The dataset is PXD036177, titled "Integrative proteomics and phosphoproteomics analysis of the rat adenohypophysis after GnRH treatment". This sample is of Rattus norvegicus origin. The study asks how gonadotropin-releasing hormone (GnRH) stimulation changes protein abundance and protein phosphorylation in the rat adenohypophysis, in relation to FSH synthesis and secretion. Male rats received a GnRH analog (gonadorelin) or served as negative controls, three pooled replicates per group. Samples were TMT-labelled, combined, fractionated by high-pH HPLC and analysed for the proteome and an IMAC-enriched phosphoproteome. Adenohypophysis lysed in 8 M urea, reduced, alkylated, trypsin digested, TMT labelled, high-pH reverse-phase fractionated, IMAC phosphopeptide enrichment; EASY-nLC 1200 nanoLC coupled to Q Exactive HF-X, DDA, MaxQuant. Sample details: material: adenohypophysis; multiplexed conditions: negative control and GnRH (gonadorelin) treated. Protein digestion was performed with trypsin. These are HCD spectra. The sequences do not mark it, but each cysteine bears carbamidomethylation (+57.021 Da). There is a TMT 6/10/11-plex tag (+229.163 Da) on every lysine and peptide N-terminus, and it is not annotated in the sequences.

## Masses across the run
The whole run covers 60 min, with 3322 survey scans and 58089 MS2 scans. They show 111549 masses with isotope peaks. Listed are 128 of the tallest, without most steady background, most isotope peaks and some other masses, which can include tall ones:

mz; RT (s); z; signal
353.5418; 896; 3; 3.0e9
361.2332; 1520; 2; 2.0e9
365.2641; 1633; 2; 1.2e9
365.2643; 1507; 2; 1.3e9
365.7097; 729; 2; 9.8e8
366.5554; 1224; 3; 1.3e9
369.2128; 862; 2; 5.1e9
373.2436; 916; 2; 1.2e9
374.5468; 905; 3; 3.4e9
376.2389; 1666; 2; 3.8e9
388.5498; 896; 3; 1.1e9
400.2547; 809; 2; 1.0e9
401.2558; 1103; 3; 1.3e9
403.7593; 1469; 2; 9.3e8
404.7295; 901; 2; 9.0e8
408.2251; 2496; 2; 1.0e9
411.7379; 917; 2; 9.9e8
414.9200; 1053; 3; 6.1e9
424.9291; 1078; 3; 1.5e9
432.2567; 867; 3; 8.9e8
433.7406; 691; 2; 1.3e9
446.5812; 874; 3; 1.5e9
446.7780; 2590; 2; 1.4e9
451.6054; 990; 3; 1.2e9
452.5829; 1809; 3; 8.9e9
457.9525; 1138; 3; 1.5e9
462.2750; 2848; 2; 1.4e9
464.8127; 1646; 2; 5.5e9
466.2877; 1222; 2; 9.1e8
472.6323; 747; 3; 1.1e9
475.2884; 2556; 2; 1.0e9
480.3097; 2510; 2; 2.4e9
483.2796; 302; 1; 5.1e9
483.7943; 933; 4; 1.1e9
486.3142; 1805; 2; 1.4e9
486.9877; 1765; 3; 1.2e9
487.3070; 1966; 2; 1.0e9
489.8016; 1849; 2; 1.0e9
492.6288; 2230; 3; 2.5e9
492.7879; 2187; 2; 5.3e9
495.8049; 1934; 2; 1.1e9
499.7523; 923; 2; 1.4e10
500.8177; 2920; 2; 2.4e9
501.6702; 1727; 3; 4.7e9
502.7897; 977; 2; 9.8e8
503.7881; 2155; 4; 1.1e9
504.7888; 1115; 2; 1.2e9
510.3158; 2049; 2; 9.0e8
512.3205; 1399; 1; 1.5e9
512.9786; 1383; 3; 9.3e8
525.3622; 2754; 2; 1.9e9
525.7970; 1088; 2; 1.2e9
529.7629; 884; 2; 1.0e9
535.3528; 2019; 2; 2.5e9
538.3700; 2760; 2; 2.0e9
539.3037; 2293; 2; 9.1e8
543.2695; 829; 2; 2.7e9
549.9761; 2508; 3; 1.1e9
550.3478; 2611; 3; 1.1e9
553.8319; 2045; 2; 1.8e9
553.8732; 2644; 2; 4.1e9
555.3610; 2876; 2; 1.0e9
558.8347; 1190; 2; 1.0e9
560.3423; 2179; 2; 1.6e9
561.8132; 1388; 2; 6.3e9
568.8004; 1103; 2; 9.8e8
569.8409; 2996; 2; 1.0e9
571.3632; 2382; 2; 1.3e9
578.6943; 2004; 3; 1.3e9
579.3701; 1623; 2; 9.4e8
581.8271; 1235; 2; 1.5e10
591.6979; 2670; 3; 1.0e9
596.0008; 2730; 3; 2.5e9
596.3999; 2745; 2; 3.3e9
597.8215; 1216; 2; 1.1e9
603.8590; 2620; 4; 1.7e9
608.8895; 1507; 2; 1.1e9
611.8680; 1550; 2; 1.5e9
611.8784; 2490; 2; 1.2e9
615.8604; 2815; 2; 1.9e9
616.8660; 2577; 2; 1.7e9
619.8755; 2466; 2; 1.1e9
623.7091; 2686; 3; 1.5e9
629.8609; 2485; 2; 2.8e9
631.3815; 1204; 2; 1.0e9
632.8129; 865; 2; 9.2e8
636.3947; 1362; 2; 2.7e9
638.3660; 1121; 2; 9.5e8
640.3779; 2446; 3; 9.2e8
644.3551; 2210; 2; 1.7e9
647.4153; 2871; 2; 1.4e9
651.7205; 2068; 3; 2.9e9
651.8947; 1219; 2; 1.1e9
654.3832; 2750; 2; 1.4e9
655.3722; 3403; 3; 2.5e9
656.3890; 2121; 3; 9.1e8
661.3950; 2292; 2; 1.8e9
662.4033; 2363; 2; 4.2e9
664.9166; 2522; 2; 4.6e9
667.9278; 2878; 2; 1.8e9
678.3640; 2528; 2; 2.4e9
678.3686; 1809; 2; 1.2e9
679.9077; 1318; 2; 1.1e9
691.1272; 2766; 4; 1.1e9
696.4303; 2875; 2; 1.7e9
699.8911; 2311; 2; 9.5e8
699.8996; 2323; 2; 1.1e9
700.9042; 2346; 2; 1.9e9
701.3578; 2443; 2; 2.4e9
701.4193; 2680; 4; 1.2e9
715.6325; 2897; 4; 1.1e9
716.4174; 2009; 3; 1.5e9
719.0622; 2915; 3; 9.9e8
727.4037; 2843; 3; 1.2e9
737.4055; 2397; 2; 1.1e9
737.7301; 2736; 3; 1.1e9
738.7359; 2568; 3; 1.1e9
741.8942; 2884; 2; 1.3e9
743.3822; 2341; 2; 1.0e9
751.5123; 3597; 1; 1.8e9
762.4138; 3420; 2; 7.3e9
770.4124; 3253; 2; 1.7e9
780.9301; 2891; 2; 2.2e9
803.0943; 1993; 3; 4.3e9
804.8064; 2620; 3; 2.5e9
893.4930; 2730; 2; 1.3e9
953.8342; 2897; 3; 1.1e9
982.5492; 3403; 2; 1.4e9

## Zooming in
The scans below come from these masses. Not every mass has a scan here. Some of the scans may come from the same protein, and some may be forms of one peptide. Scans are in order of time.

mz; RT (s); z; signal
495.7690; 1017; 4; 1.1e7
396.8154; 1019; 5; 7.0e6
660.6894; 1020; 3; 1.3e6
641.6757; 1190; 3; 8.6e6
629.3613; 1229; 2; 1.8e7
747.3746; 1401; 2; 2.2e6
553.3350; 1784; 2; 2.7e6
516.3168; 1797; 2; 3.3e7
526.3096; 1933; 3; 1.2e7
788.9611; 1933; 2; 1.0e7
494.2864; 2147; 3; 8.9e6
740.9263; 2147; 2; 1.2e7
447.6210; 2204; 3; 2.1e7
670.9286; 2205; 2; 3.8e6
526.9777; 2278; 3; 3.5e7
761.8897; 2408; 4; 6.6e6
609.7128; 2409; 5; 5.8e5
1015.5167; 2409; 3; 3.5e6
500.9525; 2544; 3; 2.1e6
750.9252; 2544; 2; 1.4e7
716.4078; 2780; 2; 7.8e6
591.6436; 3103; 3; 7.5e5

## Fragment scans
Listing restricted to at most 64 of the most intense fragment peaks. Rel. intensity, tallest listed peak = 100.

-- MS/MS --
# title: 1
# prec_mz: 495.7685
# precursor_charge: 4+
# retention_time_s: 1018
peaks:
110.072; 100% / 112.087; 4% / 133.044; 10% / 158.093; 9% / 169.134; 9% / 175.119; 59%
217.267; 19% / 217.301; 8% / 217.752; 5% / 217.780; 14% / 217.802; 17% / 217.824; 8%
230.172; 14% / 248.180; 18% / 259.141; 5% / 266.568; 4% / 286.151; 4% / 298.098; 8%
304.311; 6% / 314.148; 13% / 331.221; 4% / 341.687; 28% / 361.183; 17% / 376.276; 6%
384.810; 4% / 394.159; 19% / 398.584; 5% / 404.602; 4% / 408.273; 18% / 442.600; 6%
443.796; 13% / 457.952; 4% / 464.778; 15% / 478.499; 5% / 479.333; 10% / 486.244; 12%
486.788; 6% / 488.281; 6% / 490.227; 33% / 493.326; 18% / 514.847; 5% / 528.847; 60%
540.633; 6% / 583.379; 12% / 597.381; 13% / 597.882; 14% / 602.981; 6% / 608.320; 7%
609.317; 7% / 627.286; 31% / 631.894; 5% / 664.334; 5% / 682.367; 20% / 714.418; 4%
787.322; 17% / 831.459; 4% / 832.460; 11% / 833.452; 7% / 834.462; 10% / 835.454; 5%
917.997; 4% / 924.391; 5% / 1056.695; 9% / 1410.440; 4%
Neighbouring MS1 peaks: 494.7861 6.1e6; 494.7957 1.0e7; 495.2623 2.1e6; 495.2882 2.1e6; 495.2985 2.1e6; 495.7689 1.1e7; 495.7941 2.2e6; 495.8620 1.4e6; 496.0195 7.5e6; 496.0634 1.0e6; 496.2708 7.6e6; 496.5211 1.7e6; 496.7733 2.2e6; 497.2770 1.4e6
Proposed peptide: LKDAVAHCHEADR
Estimated probability: 99%
Ions assigned:
* 110.072 = imm. H
* 528.847 = b6^2
* 175.119 = y1
* 490.227 = y4
* 627.286 = y5
* 394.159 = y6^2
* 408.273 = b3^2
* 493.326 = b5^2
* 361.183 = y3
* 787.322 = y6
* 230.172 = whole tag
* 597.882 = b7^2 M+1
* 597.381 = b7^2
* 443.796 = b4^2
* 314.148 = y5^2
* 133.044 = imm. C(cam)
* 1056.695 = b6
* 158.093 = y1-17
* 298.098 = HC internal
* 540.633 = b10^3
* 398.584 = b7^3
* 924.391 = y7
* 112.087 = imm. R-17

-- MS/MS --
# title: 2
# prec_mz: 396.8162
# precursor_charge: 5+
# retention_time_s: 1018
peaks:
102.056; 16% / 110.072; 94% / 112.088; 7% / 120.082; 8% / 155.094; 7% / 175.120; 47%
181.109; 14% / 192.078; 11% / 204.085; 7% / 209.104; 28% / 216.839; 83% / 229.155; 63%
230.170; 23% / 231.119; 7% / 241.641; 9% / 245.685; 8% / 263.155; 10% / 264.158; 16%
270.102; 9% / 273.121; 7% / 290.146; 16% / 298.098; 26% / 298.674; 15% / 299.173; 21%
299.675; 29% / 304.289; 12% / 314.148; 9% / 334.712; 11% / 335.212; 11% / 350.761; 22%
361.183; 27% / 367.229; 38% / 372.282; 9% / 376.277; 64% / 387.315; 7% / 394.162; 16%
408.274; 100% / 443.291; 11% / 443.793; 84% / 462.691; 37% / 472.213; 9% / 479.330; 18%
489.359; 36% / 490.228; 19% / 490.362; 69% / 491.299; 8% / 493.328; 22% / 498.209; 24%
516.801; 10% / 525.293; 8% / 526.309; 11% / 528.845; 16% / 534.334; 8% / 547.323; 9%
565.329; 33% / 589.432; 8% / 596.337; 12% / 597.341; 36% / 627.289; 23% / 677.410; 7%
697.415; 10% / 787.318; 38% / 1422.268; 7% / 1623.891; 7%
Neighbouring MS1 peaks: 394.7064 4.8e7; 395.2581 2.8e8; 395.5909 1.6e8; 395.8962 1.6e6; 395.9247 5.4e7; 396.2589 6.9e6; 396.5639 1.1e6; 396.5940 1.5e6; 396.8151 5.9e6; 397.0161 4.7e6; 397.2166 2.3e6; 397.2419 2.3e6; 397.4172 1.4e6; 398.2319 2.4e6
The same neutral mass as scan 1, in a different charge state and at about the same time. Shared peaks include scan 1's b6^2, y1, y3, y4, y5, y5^2, y6 and y6^2.
Proposed peptide: LKDAVAHCHEADR
Estimated probability: 99%
Ions assigned:
* 408.274 = b3^2
* 110.072 = imm. H
* 443.793 = b4^2
* 175.120 = y1
* 787.318 = y6
* 462.691 = y7^2
* 209.104 = AH internal
* 361.183 = y3
* 298.098 = HC internal
* 498.209 = y8^2
* 627.289 = y5
* 230.170 = whole tag
* 493.328 = b5^2
* 350.761 = b2^2
* 490.228 = y4
* 394.162 = y6^2
* 528.845 = b6^2
* 290.146 = y2
* 102.056 = imm. E
* 181.109 = AH-28 internal
* 314.148 = y5^2
* 270.102 = HC-28 internal
* 472.213 = y4-18
* 112.088 = imm. R-17
* 273.121 = y2-17

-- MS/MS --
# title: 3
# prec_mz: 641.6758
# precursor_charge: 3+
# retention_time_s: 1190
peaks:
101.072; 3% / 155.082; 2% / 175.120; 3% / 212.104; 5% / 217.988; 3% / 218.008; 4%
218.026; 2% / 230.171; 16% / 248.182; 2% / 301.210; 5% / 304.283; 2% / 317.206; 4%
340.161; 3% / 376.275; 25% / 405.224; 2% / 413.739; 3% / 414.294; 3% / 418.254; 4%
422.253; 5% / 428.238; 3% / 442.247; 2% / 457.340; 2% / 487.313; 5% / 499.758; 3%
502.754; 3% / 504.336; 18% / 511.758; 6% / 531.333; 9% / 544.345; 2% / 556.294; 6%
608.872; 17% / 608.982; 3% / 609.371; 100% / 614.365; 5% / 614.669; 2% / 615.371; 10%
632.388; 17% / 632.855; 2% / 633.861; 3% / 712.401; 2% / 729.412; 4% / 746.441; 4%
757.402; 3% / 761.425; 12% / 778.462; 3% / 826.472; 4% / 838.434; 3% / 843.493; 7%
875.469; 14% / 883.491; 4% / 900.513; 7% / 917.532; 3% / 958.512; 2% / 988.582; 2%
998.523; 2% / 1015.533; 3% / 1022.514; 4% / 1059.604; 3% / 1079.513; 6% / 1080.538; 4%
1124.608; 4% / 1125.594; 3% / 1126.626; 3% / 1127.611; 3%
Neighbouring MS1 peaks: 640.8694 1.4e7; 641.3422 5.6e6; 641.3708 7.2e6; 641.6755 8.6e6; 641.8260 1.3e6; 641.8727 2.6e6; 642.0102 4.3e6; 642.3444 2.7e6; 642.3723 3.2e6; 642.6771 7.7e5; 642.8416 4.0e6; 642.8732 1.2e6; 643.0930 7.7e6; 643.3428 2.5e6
Proposed peptide: STLTENM(+15.99)GPNQQK isolated at M+1
Estimated probability: 99%
Ions assigned:
* 376.275 = y1
* 504.336 = y2
* 632.388 = b4
* 230.171 = whole tag
* 875.469 = b6
* 761.425 = b5
* 615.371 = y3-17
* 531.333 = b3
* 900.513 = y6
* 843.493 = y5
* 1079.513 = b8
* 422.253 = y5^2
* 212.104 = PN internal
* 487.313 = y2-17
* 614.365 = b4-18
* 418.254 = b2
* 746.441 = y4
* 729.412 = y4-17
* 317.206 = b1
* 826.472 = y5-17
* 1022.514 = b7
* 883.491 = y6-17
* 340.161 = PNQ internal
* 413.739 = y5-17^2
* 1015.533 = b8-64
* 101.072 = imm. Q
* 442.247 = y6-17^2
* 155.082 = GP internal
* 958.512 = b7-64

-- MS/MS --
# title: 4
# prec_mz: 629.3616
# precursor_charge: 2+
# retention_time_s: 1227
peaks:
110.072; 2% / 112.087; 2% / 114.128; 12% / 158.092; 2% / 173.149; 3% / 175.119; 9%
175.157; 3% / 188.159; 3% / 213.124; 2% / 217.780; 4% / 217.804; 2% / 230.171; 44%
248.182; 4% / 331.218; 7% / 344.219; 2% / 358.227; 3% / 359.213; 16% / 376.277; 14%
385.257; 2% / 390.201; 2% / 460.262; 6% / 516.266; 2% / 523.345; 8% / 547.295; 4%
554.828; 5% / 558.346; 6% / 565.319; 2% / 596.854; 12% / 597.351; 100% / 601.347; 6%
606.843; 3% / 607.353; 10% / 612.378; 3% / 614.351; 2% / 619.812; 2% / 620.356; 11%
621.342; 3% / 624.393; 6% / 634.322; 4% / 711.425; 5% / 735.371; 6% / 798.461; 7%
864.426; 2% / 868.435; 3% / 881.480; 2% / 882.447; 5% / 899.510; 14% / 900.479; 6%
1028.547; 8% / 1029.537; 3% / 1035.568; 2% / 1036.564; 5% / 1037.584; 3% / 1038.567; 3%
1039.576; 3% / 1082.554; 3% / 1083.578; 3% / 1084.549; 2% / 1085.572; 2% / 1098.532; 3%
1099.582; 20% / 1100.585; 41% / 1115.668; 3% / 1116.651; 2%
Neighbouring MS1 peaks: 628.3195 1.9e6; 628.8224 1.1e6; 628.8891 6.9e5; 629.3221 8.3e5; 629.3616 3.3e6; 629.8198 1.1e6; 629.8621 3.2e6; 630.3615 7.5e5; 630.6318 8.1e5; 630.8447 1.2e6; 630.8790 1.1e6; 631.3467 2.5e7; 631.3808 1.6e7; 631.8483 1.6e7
Proposed peptide: ETSSTFK
Estimated probability: 99%
Ions assigned:
* 230.171 = whole tag
* 359.213 = b1
* 376.277 = y1
* 899.510 = y6
* 620.356 = p-18^2
* 523.345 = y2
* 798.461 = y5
* 331.218 = a1
* 460.262 = b2
* 735.371 = b5
* 624.393 = y3
* 711.425 = y4
* 882.447 = b6
* 634.322 = b4
* 547.295 = b3
* 864.426 = b6-18

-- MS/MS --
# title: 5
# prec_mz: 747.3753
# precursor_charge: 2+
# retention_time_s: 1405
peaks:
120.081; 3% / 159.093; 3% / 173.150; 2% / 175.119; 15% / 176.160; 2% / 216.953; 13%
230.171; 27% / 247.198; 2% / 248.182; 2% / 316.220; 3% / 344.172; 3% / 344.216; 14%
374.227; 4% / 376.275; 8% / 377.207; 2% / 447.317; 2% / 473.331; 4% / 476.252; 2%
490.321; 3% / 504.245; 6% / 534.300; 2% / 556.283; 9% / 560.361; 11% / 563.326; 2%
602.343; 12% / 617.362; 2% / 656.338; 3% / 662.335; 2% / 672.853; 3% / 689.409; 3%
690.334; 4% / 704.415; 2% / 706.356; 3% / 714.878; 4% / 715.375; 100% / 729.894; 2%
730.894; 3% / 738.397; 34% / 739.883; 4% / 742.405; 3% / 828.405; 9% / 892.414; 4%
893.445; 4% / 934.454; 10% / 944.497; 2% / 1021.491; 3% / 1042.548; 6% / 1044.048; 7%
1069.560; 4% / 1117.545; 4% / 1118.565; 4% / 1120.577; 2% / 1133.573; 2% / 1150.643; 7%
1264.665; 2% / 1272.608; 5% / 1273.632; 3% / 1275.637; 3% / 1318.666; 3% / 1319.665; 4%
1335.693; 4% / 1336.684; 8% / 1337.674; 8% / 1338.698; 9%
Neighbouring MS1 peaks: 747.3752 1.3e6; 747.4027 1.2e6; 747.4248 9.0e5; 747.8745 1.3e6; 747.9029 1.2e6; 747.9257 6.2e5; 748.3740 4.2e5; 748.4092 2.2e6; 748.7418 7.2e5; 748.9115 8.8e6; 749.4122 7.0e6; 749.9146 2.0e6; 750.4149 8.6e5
Proposed peptide: M(+15.99)GQQSDIQWR
Estimated probability: 90%
Ions assigned:
* 715.375 = p-64^2
* 230.171 = whole tag
* 175.119 = y1
* 602.343 = y4
* 828.405 = b6-64
* 1117.545 = y9
* 892.414 = b6
* 344.172 = y2-17
* 159.093 = imm. W
* 534.300 = a3
* 377.207 = b1

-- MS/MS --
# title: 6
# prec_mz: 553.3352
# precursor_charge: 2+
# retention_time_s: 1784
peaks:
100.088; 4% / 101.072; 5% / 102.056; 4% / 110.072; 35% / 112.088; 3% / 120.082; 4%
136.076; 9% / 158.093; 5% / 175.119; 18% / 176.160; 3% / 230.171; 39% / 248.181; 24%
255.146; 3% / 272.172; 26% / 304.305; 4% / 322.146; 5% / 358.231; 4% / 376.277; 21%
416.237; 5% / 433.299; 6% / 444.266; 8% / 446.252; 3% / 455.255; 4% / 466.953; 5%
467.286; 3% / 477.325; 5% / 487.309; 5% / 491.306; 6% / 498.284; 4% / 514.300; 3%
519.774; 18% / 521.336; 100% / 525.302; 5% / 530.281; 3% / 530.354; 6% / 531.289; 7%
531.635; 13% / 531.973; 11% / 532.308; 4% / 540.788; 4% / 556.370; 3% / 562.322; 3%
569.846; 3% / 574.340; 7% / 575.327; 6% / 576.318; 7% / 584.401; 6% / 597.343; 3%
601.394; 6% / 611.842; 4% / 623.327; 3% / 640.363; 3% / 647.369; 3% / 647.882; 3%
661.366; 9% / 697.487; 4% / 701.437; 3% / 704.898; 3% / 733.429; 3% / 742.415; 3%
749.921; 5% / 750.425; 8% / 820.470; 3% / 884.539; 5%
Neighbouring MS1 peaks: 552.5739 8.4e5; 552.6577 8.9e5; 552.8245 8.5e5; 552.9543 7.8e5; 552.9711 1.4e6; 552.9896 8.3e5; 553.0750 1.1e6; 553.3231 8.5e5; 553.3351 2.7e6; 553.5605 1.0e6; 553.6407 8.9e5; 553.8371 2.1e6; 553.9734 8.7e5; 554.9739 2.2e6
Proposed peptide: QILLSM(+15.99)R
Estimated probability: 35%
Alternative assignments: anything else (65%)
Ions assigned:
* 521.336 = p-64^2
* 230.171 = whole tag
* 175.119 = y1
* 584.401 = b3
* 101.072 = imm. Q
* 158.093 = y1-17
* 697.487 = b4
* 358.231 = b1
* 112.088 = imm. R-17

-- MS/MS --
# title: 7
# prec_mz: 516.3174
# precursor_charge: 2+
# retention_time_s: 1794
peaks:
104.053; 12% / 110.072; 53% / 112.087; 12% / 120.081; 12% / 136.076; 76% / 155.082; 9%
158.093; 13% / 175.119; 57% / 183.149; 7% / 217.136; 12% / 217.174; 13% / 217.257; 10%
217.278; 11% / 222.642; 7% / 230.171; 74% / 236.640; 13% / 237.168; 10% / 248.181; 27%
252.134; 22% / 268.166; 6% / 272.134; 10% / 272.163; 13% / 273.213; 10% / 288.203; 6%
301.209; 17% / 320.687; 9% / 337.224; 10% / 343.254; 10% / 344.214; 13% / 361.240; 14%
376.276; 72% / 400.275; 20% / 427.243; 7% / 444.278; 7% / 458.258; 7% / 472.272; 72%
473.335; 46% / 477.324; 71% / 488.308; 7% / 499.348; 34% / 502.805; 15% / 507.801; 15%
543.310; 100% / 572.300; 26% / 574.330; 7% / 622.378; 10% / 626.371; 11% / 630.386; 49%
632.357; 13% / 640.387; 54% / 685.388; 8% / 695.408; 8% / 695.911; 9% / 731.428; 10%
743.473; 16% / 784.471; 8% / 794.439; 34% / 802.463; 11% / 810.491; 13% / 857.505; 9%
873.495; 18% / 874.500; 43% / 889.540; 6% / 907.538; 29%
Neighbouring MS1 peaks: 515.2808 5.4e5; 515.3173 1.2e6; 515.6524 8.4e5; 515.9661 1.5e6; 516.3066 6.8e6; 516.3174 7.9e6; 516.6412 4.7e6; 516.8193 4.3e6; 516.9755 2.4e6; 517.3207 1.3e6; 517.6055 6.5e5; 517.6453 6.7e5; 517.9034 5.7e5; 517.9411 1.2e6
Proposed peptide: AVVMLNR
Estimated probability: 99%
Ions assigned:
* 230.171 = whole tag
* 175.119 = y1
* 630.386 = b4
* 499.348 = b3
* 400.275 = b2
* 301.209 = b1
* 743.473 = b5
* 507.801 = p-17^2
* 632.357 = y5
* 158.093 = y1-17
* 112.087 = imm. R-17
* 104.053 = imm. M
* 731.428 = y6
* 273.213 = a1
* 272.134 = y2-17
* 857.505 = b6
Another precursor seems to contribute: NQAPPGLYTK (3+), giving y1 376.276, b2 472.272, y2 477.324, b3 543.310, y3 640.387, b6 794.439, y5 810.491

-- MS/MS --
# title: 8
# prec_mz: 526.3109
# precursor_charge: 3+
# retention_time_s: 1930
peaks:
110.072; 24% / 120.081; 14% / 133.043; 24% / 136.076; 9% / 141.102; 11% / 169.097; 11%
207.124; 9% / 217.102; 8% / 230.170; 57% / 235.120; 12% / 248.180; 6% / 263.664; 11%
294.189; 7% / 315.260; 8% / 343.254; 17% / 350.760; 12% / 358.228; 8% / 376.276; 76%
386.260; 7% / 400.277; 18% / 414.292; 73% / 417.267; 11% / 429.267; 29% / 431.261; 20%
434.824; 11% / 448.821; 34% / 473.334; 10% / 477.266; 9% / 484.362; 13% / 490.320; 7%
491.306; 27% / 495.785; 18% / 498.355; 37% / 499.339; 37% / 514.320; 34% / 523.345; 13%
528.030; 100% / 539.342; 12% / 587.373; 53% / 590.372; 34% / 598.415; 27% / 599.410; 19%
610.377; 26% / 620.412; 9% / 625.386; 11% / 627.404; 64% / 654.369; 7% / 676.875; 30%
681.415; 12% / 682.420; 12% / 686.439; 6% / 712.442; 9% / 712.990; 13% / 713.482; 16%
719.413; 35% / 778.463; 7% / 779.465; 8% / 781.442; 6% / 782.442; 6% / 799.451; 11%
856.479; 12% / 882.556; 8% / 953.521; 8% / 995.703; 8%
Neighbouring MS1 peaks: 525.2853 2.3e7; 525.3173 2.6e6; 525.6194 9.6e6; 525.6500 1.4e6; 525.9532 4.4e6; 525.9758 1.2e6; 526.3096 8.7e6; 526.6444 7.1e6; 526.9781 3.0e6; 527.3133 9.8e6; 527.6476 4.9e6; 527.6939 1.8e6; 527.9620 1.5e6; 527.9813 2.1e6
Proposed peptide: QAPVSSPASFK
Estimated probability: 95%
Ions assigned:
* 376.276 = y1
* 230.170 = whole tag
* 429.267 = b2
* 610.377 = y3
* 120.081 = imm. F
* 523.345 = y2
* 681.415 = y4
* 799.451 = b6
* 625.386 = b4
* 358.228 = b1
* 778.463 = y5
* 781.442 = b6-18

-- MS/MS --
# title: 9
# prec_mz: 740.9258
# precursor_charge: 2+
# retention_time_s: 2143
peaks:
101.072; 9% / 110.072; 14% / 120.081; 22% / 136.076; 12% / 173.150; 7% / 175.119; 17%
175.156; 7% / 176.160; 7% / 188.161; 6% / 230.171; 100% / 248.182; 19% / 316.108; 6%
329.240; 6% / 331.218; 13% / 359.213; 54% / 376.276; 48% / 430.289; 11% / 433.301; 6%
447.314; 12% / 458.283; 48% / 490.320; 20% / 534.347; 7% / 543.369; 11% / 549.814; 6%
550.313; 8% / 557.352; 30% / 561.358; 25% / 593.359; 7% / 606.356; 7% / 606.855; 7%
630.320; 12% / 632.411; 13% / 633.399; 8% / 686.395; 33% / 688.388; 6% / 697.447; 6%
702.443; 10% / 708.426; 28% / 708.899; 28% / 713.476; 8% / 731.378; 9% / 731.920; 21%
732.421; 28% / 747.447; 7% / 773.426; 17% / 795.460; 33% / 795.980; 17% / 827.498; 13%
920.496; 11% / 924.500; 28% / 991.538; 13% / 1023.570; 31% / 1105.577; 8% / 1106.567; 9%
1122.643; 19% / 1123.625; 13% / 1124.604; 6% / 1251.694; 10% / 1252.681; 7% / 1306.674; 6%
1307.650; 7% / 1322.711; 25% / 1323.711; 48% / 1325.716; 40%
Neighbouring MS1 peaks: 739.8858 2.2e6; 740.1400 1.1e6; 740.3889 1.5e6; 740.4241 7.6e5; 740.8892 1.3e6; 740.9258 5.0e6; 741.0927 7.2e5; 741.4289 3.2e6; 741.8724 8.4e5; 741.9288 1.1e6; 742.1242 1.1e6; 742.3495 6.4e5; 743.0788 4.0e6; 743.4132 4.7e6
Proposed peptide: EVVESFANK
Estimated probability: 99%
Ions assigned:
* 230.171 = whole tag
* 359.213 = b1
* 376.276 = y1
* 458.283 = b2
* 686.395 = b4
* 795.460 = y5
* 1023.570 = y7
* 557.352 = b3
* 924.500 = y6
* 732.421 = p-17^2
* 708.426 = y4
* 561.358 = y3
* 120.081 = imm. F
* 731.920 = p-18^2
* 490.320 = y2
* 1122.643 = y8
* 773.426 = b5
* 331.218 = a1
* 991.538 = b7
* 430.289 = a2
* 920.496 = b6
* 1105.577 = b8

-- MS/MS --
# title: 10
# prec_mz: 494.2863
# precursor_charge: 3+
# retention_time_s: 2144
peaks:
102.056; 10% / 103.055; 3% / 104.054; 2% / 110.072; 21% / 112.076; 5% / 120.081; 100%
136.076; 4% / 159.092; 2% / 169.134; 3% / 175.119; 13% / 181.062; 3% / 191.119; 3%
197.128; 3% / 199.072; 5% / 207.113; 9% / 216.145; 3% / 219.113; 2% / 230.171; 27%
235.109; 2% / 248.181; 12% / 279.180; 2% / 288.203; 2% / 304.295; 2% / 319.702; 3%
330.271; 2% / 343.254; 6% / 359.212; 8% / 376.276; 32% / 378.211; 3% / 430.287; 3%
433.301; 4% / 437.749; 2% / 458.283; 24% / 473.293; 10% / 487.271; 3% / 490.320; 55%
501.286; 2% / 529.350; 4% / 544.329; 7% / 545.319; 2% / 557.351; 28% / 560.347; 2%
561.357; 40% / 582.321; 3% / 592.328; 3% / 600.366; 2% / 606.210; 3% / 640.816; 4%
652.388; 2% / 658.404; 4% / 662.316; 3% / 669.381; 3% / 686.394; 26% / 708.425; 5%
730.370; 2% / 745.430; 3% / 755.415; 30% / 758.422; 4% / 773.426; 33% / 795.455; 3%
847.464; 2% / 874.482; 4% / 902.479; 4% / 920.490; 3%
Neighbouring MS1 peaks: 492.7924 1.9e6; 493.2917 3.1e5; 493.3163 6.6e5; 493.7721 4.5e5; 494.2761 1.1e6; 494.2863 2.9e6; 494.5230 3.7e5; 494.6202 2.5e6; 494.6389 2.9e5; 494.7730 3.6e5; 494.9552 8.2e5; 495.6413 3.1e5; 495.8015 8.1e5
Same neutral mass as scan 9, in a different charge state and at about the same time. The peaks in common include that scan's b4, b5, b6, y1, y2, y3, y4 and y5.
Proposed peptide: EVVESFANK
Estimated probability: 99%
Ions assigned:
* 120.081 = imm. F
* 490.320 = y2
* 561.357 = y3
* 773.426 = b5
* 376.276 = y1
* 755.415 = b5-18
* 557.351 = b3
* 230.171 = whole tag
* 686.394 = b4
* 458.283 = b2
* 102.056 = imm. E
* 473.293 = y2-17
* 207.113 = SF-28 internal
* 359.212 = b1
* 544.329 = y3-17
* 708.425 = y4
* 658.404 = a4
* 529.350 = a3
* 902.479 = b6-18
* 920.490 = b6
* 430.287 = a2
* 795.455 = y5
* 191.119 = FA-28 internal
* 745.430 = a5
* 235.109 = SF internal
* 219.113 = FA internal

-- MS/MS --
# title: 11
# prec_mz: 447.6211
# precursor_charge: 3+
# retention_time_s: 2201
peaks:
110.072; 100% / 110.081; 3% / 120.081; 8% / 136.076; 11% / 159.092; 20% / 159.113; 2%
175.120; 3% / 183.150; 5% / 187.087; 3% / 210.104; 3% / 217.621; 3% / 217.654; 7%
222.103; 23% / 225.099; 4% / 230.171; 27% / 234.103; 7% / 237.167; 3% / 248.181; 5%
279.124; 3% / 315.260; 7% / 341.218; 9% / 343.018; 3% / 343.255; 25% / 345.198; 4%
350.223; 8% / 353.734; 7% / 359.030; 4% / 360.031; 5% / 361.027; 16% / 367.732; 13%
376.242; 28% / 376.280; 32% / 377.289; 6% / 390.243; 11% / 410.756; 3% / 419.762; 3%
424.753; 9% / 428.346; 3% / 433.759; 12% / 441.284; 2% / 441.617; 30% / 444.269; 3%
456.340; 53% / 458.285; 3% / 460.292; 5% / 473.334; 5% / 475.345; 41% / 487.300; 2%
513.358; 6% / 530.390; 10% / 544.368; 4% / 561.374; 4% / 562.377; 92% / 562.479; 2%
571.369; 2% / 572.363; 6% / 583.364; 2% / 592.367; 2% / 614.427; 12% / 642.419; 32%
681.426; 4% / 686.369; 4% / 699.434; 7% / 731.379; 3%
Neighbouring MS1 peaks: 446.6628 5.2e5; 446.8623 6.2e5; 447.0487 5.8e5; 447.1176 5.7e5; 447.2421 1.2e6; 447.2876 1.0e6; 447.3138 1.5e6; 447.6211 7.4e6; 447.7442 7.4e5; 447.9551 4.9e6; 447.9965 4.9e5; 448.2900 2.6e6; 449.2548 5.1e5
Proposed peptide: ILWHSVK
Estimated probability: 99%
Ions assigned:
* 110.072 = imm. H
* 562.377 = y3
* 456.340 = b2
* 475.345 = y2
* 642.419 = b3
* 376.280 = y1
* 441.617 = p-18^3
* 230.171 = whole tag
* 343.255 = b1
* 159.092 = imm. W
* 433.759 = b5^2
* 614.427 = a3
* 390.243 = b4^2
* 424.753 = b5-18^2
* 341.218 = y4-18^2
* 350.223 = y4^2
* 699.434 = y4
* 315.260 = a1
* 544.368 = y3-18
* 225.099 = HS internal
* 681.426 = y4-18
* 428.346 = a2

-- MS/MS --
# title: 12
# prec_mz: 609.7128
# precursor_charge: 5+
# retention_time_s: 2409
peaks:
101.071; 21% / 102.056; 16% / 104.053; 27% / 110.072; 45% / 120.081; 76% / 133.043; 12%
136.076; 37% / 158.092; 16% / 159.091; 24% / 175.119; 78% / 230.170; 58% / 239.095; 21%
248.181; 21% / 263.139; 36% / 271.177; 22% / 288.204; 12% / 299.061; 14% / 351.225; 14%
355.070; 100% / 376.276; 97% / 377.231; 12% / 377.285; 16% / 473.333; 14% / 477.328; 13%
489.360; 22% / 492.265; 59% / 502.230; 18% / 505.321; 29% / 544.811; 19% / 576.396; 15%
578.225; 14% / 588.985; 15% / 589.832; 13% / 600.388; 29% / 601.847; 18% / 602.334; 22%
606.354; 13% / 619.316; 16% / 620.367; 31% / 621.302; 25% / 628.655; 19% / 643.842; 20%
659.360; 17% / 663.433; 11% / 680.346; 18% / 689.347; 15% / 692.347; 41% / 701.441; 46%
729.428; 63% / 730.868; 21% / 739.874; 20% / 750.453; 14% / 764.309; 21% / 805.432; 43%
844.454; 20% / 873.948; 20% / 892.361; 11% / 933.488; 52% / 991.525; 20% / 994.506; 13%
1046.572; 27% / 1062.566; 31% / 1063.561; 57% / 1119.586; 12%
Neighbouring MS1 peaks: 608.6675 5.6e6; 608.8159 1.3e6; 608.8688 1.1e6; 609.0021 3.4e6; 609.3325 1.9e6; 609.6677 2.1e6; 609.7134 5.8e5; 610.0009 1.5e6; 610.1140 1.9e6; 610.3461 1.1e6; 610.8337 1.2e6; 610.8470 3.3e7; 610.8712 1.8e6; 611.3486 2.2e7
Proposed peptide: KEGEWECTVCSVQNESSSLK
Estimated probability: 90%
Ions assigned:
* 376.276 = y1
* 230.170 = whole tag
* 159.091 = imm. W
* 489.360 = y2
* 101.071 = imm. Q
* 730.868 = b8-18^2
* 739.874 = b8^2
* 544.811 = b5^2
* 680.346 = b7-18^2
* 102.056 = imm. E
* 689.347 = b7^2
* 576.396 = y3
* 750.453 = y5
* 133.043 = imm. C(cam)
* 663.433 = y4

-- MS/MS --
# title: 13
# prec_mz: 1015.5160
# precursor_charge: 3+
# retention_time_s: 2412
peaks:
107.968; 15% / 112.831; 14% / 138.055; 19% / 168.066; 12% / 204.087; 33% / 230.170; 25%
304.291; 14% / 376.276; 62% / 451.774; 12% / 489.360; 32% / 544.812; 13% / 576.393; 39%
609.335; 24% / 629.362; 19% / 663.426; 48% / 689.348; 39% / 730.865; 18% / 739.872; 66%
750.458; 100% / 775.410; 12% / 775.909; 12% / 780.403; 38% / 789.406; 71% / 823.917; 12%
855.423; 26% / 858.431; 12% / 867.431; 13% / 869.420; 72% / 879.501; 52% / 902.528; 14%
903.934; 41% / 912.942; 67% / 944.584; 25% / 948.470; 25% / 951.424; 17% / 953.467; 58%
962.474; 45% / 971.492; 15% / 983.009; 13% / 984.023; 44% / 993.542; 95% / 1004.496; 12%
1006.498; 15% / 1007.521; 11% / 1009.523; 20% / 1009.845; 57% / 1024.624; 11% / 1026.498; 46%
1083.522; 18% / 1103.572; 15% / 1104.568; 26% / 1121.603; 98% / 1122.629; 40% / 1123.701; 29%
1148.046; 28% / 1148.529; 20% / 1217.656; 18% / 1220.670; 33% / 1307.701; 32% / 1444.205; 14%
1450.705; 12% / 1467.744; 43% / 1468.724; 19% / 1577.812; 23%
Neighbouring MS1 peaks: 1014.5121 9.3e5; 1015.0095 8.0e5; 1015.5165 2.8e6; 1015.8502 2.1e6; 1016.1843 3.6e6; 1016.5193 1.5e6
Same neutral mass as scan 12, at another charge and at about the same time. Shared peaks include that scan's b5^2, b7^2, b8^2, y1, y2, y3, y4 and y5.
Proposed peptide: KEGEWECTVCSVQNESSSLK
Estimated probability: 99%
Ions assigned:
* 750.458 = y5
* 1121.603 = y8
* 993.542 = y7
* 869.420 = b10^2
* 789.406 = b9^2
* 912.942 = b11^2
* 739.872 = b8^2
* 376.276 = y1
* 953.467 = b12-18^2
* 1009.845 = p-17^3
* 879.501 = y6
* 663.426 = y4
* 1026.498 = b13^2
* 962.474 = b12^2
* 1467.744 = y11
* 903.934 = b11-18^2
* 576.393 = y3
* 689.348 = b7^2
* 780.403 = b9-18^2
* 1220.670 = y9
* 489.360 = y2
* 1307.701 = y10
* 1148.046 = b15^2
* 1104.568 = y8-17
* 230.170 = whole tag
* 609.335 = b6^2
* 1577.812 = b9
* 1083.522 = b14^2
* 1217.656 = b6
* 730.865 = b8-18^2
* 902.528 = b4
* 544.812 = b5^2
* 451.774 = b4^2
* 1450.705 = y11-17

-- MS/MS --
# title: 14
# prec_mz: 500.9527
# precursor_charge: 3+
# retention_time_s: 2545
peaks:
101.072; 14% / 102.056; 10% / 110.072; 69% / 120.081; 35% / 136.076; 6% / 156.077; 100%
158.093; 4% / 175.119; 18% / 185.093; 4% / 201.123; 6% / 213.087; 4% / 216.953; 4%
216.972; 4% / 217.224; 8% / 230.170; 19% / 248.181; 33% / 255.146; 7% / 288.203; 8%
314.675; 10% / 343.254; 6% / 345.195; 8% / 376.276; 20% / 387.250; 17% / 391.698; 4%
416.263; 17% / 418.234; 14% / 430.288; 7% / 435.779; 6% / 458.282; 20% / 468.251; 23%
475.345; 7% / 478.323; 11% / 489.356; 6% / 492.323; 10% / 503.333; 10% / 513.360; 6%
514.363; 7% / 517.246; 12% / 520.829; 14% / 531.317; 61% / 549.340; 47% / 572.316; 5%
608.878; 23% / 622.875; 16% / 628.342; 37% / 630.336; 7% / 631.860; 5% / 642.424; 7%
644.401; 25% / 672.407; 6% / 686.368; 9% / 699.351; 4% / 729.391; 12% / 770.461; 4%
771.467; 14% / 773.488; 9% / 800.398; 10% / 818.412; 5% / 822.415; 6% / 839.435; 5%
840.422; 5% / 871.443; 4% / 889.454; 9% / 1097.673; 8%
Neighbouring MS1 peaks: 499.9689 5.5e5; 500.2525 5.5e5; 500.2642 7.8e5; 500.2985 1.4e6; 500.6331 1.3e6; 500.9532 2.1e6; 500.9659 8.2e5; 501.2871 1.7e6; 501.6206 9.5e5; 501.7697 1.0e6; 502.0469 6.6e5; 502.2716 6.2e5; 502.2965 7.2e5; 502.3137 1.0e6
Proposed peptide: MGLIQTPDQLR
Estimated probability: 99%
Ions assigned:
* 531.317 = b3
* 628.342 = y5
* 644.401 = b4
* 230.170 = whole tag
* 175.119 = y1
* 416.263 = y3
* 418.234 = b2
* 101.072 = imm. Q
* 729.391 = y6
* 314.675 = y5^2
* 288.203 = y2
* 839.435 = y7-18
* 840.422 = y7-17
* 158.093 = y1-17

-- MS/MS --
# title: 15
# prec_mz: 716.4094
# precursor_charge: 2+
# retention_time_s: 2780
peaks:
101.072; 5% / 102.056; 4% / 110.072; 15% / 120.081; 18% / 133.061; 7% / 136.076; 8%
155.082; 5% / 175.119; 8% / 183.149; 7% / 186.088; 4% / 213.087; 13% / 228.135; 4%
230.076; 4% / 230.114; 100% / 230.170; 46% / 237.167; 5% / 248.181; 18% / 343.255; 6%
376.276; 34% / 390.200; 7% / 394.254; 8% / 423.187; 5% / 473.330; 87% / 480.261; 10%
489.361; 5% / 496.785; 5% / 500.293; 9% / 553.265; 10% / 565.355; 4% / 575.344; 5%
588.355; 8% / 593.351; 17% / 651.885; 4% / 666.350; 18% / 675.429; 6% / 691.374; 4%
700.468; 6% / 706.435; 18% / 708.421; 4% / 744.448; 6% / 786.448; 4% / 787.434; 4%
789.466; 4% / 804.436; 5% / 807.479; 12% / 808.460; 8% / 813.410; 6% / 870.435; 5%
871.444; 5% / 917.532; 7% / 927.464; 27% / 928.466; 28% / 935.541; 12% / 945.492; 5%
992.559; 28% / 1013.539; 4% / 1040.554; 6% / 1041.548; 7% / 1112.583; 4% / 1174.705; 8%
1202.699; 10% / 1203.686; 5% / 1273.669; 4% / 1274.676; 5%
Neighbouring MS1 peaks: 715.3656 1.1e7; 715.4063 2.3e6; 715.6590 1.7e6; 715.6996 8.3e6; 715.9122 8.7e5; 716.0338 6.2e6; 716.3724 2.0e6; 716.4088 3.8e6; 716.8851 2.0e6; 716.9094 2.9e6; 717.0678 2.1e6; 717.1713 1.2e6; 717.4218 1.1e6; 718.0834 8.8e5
Proposed peptide: SYILTQGPLPN
Estimated probability: 99%
Ions assigned:
* 230.114 = y2
* 230.170 = whole tag
* 992.559 = b7
* 706.435 = b4
* 593.351 = b3
* 213.087 = y2-17
* 807.479 = b5
* 935.541 = b6
* 480.261 = b2
* 1202.699 = b9
* 136.076 = imm. Y
* 1174.705 = a9
* 917.532 = b6-18
* 133.061 = y1
* 575.344 = b3-18
* 101.072 = imm. Q
* 565.355 = a3
* 789.466 = b5-18

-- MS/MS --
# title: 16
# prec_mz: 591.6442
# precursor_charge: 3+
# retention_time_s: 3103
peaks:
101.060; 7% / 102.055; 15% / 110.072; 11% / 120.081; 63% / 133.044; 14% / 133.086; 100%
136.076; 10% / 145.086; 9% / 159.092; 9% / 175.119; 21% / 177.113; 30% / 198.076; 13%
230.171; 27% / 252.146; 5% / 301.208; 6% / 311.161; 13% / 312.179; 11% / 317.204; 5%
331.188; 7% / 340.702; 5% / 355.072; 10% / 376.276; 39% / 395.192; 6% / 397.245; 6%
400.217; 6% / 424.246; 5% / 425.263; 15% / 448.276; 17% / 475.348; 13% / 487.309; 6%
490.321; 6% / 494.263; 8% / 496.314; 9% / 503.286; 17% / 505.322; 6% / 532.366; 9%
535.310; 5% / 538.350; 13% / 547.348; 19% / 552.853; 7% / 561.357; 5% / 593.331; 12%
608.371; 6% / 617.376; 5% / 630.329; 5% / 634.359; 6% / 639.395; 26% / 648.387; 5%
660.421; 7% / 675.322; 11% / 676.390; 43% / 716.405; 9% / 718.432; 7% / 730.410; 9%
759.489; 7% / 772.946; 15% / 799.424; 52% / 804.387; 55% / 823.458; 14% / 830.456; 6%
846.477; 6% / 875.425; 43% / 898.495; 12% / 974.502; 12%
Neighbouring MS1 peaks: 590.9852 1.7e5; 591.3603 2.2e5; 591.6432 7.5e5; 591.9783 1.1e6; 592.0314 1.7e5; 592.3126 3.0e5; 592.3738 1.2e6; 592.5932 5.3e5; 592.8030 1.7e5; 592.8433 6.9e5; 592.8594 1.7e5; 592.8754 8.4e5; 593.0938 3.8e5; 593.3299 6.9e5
Proposed peptide: SWWDAVCTLIHR
Estimated probability: 99%
Ions assigned:
* 804.387 = b4
* 799.424 = y6
* 875.425 = b5
* 230.171 = whole tag
* 639.395 = y5
* 175.119 = y1
* 503.286 = b2
* 425.263 = y3
* 133.044 = imm. C(cam)
* 538.350 = y4
* 898.495 = y7
* 974.502 = b6
* 312.179 = y2
* 110.072 = imm. H
* 159.092 = imm. W
* 400.217 = y6^2
* 317.204 = b1

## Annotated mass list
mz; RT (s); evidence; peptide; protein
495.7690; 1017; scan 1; LKDAVAHCHEADR; Ranbp2
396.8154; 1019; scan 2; LKDAVAHCHEADR; Ranbp2
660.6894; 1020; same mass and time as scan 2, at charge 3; LKDAVAHCHEADR; Ranbp2
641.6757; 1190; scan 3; STLTENM(+15.99)GPNQQK isolated at M+1; Ranbp2
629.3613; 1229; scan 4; ETSSTFK; Ranbp2
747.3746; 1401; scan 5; M(+15.99)GQQSDIQWR; Ranbp2
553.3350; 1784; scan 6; QILLSM(+15.99)R (only a guess); Ptpn2, if the peptide is right
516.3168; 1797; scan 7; AVVMLNR; Ptpn2
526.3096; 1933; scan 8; QAPVSSPASFK; Ranbp2
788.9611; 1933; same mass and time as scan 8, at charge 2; QAPVSSPASFK; Ranbp2
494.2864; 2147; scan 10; EVVESFANK; Ranbp2
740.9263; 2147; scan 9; EVVESFANK; Ranbp2
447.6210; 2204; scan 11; ILWHSVK; Ranbp2
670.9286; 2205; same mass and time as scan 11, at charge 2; ILWHSVK; Ranbp2
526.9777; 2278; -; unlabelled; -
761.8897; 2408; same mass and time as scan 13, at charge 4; KEGEWECTVCSVQNESSSLK; Ranbp2
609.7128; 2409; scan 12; KEGEWECTVCSVQNESSSLK; Ranbp2
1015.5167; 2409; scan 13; KEGEWECTVCSVQNESSSLK; Ranbp2
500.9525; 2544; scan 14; MGLIQTPDQLR; Ptpn2
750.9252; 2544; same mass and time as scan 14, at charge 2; MGLIQTPDQLR; Ptpn2
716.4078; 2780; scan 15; SYILTQGPLPN; Ptpn2 (or a close relative)
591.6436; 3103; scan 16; SWWDAVCTLIHR; Ranbp2

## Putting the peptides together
- Scans 1, 2, 3, 4, 5, 8, 9, 10, 11, 12, 13 and 16: 9 peptides of E3 SUMO-protein ligase RanBP2 (Ranbp2, A0A8I5YC36). These scans cover residues 181-193, 301-310, 371-379, 530-541, 1103-1115, 1502-1512, 1655-1674, 2478-2484 and 2850-2856 of its 3114 residues.
- Scans 7, 14 and 15: 3 peptides of Tyrosine-protein phosphatase non-receptor type 2 (Ptpn2, P35233). These scans cover residues 82-92, 108-114 and 256-266 of its 416 residues. 1 of the peptides could also come from a close relative. Scan 6 may belong here too.